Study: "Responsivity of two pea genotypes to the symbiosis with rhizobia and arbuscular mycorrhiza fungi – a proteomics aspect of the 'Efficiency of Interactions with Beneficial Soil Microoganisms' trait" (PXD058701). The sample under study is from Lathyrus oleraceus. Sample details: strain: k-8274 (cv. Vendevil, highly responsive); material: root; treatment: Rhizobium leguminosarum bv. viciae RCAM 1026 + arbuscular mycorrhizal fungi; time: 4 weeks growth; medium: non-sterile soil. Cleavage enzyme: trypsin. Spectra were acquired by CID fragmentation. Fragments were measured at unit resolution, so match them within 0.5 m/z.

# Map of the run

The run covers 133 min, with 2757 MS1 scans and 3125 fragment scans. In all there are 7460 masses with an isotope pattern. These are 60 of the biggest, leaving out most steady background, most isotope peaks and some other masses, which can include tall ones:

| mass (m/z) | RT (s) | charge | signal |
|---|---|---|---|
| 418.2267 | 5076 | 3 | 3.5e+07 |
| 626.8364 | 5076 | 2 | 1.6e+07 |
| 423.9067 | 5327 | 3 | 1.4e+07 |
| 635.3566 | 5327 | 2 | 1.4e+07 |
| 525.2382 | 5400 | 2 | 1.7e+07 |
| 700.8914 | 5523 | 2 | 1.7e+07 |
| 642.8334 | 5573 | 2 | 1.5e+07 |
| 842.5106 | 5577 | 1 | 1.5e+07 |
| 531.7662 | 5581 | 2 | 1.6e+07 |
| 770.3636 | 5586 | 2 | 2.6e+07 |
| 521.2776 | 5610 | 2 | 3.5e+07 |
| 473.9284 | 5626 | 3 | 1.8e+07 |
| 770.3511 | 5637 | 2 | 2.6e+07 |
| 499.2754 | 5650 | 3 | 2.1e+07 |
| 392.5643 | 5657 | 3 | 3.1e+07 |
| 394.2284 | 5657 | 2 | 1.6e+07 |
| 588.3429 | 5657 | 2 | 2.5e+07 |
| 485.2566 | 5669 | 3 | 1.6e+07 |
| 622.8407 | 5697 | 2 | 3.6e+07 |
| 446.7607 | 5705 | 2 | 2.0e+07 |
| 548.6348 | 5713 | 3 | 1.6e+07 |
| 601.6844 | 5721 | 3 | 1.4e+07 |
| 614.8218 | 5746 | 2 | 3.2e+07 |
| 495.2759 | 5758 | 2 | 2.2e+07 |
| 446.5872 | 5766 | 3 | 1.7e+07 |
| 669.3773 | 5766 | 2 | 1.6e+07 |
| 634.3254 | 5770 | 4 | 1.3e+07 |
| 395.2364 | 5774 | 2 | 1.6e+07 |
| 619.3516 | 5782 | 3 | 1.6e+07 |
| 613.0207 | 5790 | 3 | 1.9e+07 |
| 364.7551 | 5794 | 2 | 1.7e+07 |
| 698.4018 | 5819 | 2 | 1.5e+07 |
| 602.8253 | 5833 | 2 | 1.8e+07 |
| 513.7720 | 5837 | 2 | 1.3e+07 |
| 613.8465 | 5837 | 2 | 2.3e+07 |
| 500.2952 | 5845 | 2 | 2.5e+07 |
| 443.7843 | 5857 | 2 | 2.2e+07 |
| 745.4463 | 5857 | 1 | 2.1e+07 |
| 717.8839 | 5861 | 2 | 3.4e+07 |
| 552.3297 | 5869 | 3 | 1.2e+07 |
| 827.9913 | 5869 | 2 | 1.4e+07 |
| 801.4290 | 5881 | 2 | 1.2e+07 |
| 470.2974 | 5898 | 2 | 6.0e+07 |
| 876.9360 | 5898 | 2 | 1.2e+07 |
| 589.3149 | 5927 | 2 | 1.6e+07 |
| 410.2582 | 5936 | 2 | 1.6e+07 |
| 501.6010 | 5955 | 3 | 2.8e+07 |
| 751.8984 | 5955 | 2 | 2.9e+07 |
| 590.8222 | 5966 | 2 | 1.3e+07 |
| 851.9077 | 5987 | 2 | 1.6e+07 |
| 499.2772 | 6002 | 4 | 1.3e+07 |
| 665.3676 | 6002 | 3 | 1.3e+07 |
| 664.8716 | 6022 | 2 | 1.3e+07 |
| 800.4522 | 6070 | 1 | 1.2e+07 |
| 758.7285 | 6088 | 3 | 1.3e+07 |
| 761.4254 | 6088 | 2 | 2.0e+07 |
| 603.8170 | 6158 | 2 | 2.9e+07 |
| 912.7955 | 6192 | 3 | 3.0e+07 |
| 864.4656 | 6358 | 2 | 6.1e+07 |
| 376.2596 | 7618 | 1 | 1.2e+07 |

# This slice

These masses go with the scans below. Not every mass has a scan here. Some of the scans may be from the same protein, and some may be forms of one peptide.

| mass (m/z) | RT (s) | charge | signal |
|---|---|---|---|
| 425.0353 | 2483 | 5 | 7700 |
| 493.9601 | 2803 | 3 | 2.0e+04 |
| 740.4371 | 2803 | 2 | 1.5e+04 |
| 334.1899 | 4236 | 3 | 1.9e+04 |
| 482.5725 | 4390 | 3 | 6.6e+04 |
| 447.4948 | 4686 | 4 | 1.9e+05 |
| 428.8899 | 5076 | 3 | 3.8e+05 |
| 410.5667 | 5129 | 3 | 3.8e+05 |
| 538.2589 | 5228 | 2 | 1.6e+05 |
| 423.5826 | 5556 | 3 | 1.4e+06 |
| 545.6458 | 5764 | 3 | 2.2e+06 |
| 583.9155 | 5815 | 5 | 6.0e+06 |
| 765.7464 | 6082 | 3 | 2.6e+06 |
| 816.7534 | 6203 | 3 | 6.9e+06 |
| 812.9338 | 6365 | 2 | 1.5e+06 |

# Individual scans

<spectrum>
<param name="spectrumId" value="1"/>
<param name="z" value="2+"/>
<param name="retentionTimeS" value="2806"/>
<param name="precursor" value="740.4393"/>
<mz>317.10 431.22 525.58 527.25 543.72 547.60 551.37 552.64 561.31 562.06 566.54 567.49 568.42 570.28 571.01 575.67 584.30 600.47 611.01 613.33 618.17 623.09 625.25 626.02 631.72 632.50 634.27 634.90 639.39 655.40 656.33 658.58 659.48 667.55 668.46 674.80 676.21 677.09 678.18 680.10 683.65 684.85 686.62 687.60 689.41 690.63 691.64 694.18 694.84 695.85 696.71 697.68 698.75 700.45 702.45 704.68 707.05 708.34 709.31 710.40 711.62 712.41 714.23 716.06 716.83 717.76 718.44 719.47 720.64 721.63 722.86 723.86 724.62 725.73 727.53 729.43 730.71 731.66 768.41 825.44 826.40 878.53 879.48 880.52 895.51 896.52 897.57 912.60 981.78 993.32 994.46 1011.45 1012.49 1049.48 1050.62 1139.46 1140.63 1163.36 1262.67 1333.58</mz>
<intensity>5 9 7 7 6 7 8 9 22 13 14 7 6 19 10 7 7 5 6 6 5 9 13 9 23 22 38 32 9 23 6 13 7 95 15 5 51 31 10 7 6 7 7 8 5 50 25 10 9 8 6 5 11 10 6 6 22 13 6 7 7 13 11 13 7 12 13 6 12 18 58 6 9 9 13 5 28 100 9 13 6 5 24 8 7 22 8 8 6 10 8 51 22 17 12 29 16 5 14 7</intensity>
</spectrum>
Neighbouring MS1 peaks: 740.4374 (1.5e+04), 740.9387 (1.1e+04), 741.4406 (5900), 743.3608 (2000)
Interpreted peaks: y3 317.10; y4 431.22; y6 655.40; y7 768.41; y8 896.52; y9 1011.45; y10 1139.46; y10++ 570.28; y11++ 634.27; b5 584.30; b6 712.41; b7 825.44; b8 912.60; b9 1049.48; b11 1262.67; b12 1333.58; b12++ 667.55; y8-H2O 878.53; y8-NH3 879.48; b8-NH3 895.51; precursor-H2O++ 731.66; y6 M+1 656.33; b7 M+1 826.40; y8-NH3 M+1 880.52; y8 M+1 897.57; y9 M+1 1012.49; b9 M+1 1050.62; y10 M+1 1140.63
Leading candidate: LVKKDQLSHNVAK, very strong

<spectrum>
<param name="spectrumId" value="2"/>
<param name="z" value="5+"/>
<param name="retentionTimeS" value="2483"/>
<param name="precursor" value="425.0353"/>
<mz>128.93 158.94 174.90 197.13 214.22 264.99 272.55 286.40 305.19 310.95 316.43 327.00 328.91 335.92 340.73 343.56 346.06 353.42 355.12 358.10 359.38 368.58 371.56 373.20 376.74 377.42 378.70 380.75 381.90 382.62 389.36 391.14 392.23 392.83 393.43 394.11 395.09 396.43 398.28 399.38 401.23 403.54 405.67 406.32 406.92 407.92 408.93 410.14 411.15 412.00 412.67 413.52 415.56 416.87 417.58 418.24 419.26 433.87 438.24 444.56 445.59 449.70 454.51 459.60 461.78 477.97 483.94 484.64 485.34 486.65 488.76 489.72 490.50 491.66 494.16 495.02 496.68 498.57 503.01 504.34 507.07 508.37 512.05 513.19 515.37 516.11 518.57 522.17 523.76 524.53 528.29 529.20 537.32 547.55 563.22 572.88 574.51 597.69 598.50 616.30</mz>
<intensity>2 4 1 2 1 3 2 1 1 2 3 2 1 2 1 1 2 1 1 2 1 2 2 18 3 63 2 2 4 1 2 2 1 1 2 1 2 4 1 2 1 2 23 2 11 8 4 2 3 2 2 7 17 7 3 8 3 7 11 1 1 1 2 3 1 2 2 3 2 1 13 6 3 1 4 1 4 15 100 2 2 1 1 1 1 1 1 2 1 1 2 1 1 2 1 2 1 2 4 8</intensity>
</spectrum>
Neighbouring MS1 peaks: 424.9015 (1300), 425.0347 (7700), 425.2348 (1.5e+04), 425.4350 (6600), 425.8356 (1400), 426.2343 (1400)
Interpreted peaks: none
Leading candidate: no reliable match

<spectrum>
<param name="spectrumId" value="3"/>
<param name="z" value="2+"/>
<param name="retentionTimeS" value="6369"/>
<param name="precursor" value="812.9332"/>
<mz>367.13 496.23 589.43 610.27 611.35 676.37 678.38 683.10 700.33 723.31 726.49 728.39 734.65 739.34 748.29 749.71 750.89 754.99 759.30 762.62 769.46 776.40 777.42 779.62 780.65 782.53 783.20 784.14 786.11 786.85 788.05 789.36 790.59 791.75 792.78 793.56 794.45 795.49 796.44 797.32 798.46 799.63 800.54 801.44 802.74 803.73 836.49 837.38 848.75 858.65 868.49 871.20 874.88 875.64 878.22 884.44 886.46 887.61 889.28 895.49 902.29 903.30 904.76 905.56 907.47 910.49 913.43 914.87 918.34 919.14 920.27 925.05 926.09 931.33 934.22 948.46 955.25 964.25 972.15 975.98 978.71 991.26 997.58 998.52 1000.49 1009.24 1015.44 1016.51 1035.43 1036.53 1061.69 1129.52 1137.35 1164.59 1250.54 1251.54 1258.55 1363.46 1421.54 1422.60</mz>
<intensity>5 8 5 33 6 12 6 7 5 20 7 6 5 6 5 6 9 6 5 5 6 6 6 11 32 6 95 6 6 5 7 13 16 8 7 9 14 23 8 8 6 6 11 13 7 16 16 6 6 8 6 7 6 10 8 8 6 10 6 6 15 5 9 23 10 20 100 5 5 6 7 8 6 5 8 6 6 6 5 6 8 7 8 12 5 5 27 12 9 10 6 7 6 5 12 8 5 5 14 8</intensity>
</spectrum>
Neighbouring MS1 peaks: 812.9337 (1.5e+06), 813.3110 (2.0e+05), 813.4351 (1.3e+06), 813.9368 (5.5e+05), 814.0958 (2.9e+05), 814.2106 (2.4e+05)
Interpreted peaks: y3 367.13; y4 496.23; y5 610.27; y6 723.31; y7 836.49; y8 907.47; y9 1036.53; b8 789.36; b10 1015.44; b11 1129.52; b12 1258.55; b13 1421.54; b7-H2O 700.33; b9-H2O 884.44; b10-H2O 997.58; precursor-H2O++ 803.73; y5 M+1 611.35; y7 M+1 837.38; b10 M+1 1016.51; b13 M+1 1422.60
Leading candidate: GVLFATEALLNEYGK, very strong

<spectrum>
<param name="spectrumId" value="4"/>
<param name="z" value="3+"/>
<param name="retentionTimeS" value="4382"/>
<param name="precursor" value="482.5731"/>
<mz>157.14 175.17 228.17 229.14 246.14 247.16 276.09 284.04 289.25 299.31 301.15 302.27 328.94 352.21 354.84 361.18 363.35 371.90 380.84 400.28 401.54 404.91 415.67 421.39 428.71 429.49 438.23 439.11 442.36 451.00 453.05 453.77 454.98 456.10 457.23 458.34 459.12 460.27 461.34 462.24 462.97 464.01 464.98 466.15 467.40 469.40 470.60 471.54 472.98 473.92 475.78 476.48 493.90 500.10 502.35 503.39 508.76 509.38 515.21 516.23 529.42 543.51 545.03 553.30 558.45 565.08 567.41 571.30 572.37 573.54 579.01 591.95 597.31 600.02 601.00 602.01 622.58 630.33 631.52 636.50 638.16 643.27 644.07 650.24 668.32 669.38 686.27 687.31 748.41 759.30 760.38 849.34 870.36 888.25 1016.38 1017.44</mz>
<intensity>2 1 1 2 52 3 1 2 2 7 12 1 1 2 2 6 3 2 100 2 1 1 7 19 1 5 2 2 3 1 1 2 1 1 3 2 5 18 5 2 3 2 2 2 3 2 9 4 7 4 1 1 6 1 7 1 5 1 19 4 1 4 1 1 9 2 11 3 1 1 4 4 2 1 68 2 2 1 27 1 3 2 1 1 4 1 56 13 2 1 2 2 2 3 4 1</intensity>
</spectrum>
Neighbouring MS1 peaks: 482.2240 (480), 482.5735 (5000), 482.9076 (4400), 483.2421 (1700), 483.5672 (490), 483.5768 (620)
Interpreted peaks: y2 246.14; y3 361.18; y4 460.27; y5++ 299.31; y6++ 380.84; y7++ 438.23; y9++ 567.41; y10++ 631.52; y10+++ 421.39; b4 442.36; b5 571.30; b6 686.27; b9++ 543.51; b10++ 601.00; y9-H2O++ 558.45; b6-H2O 668.32; y4 M+1 461.34; b5 M+1 572.37; b6-H2O M+1 669.38; b6 M+1 687.31
Leading candidate: ALKEEDYHVDAR, very strong

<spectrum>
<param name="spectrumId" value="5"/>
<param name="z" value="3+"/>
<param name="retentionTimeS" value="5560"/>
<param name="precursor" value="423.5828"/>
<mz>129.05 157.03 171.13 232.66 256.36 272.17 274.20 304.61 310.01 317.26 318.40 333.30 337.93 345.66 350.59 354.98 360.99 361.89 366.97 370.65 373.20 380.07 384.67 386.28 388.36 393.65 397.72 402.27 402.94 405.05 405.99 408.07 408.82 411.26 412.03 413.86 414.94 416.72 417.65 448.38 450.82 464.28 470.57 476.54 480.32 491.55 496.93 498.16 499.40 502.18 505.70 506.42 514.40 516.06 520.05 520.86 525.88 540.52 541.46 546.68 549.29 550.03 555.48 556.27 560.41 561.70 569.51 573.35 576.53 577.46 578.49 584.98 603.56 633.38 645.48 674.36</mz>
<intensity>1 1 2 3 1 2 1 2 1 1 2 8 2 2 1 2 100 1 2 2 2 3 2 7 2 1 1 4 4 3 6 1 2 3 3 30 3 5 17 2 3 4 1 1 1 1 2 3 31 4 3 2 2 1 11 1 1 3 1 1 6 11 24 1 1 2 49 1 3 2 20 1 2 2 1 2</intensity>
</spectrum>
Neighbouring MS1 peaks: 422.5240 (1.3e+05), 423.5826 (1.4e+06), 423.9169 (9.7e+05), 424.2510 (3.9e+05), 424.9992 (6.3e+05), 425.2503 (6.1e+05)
Interpreted peaks: y8++ 450.82; y9++ 499.40; y10++ 550.03; y11++ 578.49; b2 171.13; b5 498.16; precursor-H2O+++ 417.65
Leading candidate: IGTPEALNLRGK, moderate

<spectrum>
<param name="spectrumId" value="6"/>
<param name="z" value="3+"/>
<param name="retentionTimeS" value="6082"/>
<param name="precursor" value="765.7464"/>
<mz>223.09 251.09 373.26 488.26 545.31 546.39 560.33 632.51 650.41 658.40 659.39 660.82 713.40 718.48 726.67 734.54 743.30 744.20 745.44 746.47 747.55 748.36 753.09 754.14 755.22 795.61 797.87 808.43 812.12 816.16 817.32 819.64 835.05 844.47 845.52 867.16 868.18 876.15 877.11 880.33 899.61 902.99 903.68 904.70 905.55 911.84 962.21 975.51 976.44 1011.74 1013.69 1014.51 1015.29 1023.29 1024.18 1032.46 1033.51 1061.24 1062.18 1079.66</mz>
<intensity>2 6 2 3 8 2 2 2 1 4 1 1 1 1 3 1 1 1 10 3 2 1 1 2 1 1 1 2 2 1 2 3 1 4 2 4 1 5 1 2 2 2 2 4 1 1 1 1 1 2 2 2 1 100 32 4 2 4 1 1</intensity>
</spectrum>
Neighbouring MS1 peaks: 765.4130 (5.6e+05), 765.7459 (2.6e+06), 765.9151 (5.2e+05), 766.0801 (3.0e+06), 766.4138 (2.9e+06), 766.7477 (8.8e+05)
Interpreted peaks: y4 488.26; y5 545.31; y6 658.40; y7 745.44; y8 844.47; y10 1032.46; y19++ 1023.29; b2 251.09; b5 560.33; b15++ 819.64; b16++ 876.15; b17++ 904.70; b19++ 1011.74; b20++ 1061.24; b16-H2O++ 867.16; y5 M+1 546.39; y6 M+1 659.39; y7 M+1 746.47; y8 M+1 845.52; y10 M+1 1033.51
Leading candidate: HIPVISDKEMLGMVSIGDVVR, very strong

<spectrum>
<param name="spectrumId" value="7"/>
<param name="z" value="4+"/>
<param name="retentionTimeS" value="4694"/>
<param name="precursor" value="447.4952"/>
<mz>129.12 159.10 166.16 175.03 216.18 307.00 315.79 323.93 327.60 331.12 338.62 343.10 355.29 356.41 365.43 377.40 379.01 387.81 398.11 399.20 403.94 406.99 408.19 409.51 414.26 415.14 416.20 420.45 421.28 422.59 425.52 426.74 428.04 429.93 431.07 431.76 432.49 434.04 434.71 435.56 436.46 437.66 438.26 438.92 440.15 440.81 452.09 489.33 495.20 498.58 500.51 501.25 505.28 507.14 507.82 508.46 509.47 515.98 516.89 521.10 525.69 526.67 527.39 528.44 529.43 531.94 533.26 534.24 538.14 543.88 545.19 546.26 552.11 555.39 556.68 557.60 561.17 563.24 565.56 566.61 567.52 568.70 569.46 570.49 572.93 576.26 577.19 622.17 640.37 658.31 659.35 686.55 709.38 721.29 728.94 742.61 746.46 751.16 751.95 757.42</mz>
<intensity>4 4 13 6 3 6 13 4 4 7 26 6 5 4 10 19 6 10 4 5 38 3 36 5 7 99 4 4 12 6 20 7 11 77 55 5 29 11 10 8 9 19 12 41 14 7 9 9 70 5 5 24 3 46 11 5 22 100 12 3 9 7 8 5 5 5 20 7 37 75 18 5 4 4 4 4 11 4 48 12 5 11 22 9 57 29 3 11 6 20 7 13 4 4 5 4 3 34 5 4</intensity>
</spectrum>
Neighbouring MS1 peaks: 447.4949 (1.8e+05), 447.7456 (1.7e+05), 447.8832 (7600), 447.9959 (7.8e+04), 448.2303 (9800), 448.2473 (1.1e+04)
Interpreted peaks: y3++ 166.16; y5 489.33; y9++ 434.71; y10++ 515.98; y11++ 565.56; b7 658.31; b8 757.42; b10++ 509.47; b7 M+1 659.35
Leading candidate: AETTAPSVYPLAPGTALK, moderate

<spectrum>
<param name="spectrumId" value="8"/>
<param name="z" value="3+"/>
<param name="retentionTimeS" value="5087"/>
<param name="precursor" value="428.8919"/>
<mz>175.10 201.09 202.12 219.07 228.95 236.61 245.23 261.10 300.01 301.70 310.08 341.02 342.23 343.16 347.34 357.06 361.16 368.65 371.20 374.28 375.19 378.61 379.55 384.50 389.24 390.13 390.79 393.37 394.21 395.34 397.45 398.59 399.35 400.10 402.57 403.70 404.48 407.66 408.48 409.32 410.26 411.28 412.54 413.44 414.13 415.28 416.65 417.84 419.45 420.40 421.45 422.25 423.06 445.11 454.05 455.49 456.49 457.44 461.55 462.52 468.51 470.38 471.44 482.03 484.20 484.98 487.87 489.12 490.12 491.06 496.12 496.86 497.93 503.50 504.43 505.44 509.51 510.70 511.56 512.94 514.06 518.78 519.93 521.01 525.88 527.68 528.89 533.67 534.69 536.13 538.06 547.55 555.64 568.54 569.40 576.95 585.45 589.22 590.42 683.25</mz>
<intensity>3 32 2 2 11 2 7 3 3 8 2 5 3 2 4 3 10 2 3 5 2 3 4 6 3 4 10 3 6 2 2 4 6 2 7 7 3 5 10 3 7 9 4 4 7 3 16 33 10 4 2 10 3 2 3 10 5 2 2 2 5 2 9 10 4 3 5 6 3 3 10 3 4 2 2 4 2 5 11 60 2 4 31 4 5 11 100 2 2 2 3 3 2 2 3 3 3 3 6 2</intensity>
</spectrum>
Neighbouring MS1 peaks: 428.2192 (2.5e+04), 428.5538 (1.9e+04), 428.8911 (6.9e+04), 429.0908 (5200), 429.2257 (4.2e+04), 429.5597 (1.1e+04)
Interpreted peaks: none
Leading candidate: not identified

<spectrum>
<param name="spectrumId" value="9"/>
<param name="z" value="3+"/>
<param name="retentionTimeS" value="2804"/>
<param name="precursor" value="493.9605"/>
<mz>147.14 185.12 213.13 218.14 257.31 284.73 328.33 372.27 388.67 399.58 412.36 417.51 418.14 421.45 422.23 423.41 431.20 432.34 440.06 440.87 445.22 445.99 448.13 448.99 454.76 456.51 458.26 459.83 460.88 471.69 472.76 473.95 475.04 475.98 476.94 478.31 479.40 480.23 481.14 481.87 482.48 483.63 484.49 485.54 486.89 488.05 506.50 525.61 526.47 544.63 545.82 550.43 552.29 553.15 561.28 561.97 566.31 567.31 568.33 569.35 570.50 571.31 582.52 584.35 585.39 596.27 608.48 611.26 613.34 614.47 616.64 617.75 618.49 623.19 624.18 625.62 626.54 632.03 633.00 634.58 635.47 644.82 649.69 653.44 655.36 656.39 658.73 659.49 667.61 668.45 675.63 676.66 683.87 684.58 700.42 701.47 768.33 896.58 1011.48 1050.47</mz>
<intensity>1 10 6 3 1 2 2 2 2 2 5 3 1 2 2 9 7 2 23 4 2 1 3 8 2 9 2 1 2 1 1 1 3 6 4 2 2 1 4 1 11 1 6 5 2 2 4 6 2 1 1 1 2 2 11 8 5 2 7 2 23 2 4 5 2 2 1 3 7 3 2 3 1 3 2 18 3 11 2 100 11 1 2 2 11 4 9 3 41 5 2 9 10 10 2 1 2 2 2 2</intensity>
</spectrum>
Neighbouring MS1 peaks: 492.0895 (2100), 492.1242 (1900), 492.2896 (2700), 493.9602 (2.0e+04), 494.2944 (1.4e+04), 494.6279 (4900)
Same neutral mass as scan 1, in a different charge state and at about the same time. Shared peaks include scan 1's b5, b12++, y4, y6, y7, y9, y10++ and y11++.
Interpreted peaks: y2 218.14; y4 431.20; y5 568.33; y6 655.36; y6++ 328.33; y7 768.33; y9 1011.48; y9++ 506.50; y10++ 570.50; y11++ 634.58; y11+++ 423.41; y12++ 683.87; b2 213.13; b5 584.35; b10++ 582.52; b11++ 632.03; b12++ 667.61; y10-H2O++ 561.28; y11-H2O++ 625.62; b5-H2O 566.31; a2 185.12; y12+++ or b8++ 456.51; b12-H2O++ or b12-NH3++ 658.73; y4 M+1 432.34; y5 M+1 569.35; b5 M+1 585.39; y6 M+1 656.39
Leading candidate: LVKKDQLSHNVAK, very strong

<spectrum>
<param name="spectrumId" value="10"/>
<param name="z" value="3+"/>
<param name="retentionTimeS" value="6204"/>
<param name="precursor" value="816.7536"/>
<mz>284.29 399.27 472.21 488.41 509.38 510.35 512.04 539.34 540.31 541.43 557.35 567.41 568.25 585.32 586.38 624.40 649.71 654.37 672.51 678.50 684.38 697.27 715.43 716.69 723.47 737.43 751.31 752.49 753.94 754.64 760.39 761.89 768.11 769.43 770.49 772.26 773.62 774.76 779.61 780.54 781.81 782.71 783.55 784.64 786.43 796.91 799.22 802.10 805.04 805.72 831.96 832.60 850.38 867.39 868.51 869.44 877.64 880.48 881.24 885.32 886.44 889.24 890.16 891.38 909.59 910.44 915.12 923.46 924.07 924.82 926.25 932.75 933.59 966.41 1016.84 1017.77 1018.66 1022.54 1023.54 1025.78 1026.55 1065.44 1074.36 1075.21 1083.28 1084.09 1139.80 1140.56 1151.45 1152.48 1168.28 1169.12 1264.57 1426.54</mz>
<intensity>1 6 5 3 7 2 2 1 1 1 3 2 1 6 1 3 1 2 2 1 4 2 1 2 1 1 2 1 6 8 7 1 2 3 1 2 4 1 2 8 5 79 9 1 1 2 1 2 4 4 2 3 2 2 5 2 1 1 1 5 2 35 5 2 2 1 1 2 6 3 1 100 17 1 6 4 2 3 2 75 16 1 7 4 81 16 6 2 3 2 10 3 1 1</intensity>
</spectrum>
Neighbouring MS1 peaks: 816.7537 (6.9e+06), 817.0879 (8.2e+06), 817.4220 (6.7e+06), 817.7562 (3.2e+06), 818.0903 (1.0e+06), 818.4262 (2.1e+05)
Interpreted peaks: y4 509.38; y5 624.40; y7 780.54; y8 909.59; y9 1022.54; y13++ 753.94; y14++ 782.71; y15++ 831.96; y16++ 889.24; y17++ 932.75; y18++ 1025.78; y19++ 1083.28; y20++ 1139.80; y21++ 1168.28; b4 399.27; b5 585.32; b7-NH3 769.43; b8-H2O 867.39; b8-NH3 868.51; a5 557.35; y4 M+1 510.35; b5 M+1 586.38; b7-NH3 M+1 770.49; b8-NH3 M+1 869.44; y8 M+1 910.44; y9 M+1 1023.54
Leading candidate: LGIDWSNVGNQLELEGVDSFKK, very strong

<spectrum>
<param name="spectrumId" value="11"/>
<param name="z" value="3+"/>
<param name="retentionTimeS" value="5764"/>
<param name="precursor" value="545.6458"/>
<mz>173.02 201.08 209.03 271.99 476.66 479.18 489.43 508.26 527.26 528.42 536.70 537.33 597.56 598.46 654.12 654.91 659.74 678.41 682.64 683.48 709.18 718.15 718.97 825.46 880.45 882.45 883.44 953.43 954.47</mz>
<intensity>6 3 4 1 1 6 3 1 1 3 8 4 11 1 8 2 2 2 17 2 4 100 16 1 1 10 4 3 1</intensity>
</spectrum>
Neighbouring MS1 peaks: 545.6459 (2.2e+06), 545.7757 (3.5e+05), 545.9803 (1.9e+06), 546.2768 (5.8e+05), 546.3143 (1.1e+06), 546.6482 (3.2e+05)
Interpreted peaks: y9++ 597.56; y10++ 654.12; y11++ 682.64; y12++ 718.15; y12+++ 479.18; b2 201.08; b6-H2O 537.33; a2 173.02
Leading candidate: SIAGIITERDYLRK, strong

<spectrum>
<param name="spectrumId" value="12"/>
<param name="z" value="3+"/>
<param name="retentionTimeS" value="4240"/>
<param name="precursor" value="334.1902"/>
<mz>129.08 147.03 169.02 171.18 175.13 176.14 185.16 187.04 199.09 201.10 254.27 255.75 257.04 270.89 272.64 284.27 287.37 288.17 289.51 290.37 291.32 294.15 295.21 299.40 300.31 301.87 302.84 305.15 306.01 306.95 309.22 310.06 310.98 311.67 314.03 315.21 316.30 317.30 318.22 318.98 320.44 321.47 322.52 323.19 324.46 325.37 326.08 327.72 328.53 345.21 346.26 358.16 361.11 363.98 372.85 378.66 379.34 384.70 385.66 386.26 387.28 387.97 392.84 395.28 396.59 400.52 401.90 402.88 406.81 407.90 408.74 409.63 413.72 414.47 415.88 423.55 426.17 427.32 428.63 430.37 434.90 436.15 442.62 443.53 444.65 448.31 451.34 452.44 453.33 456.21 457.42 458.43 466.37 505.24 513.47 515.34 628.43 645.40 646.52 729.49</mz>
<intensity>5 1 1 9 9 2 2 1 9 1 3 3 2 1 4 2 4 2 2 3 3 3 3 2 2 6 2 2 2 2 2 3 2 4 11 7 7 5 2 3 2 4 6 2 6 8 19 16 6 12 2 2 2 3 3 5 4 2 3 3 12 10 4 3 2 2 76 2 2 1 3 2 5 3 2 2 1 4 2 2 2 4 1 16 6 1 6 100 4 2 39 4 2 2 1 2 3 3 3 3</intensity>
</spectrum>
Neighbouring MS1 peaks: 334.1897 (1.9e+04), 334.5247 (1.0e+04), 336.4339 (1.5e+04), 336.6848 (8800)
Interpreted peaks: none
Leading candidate: unknown

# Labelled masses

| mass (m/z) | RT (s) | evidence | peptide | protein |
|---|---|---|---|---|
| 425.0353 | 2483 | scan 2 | unlabelled | - |
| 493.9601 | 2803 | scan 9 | LVKKDQLSHNVAK | cytochrome-b5 reductase (A0A9D4XYP2) |
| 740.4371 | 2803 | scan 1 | LVKKDQLSHNVAK | cytochrome-b5 reductase (A0A9D4XYP2) |
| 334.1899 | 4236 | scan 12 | unlabelled | - |
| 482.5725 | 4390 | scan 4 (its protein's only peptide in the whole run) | ALKEEDYHVDAR | Puromycin-sensitive aminopeptidase (A0A9D4ZV57) (rests on one peptide) |
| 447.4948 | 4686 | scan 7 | AETTAPSVYPLAPGTALK (uncertain) | - |
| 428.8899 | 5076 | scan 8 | unlabelled | - |
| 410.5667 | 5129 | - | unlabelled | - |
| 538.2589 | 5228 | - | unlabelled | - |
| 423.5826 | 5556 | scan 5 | IGTPEALNLRGK (uncertain) | Transaldolase (A0A9D5B6T3), if the peptide is right |
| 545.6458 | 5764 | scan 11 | SIAGIITERDYLRK | CBS domain-containing protein cbsx3 (A0A9D5B9J6) |
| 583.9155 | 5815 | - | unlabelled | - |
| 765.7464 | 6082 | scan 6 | HIPVISDKEMLGMVSIGDVVR | CBS domain-containing protein cbsx3 (A0A9D5B9J6) |
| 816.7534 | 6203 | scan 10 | LGIDWSNVGNQLELEGVDSFKK | Transaldolase (A0A9D5B6T3) |
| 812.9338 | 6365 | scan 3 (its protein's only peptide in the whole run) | GVLFATEALLNEYGK | Glutamate dehydrogenase (A0A9D4XVG4) (rests on one peptide) |

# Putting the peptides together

- Scans 6 and 11: 2 peptides of CBS domain-containing protein cbsx3 (KIW84_021576, A0A9D5B9J6). These scans cover residues 105-118 and 164-184 of its 205 residues.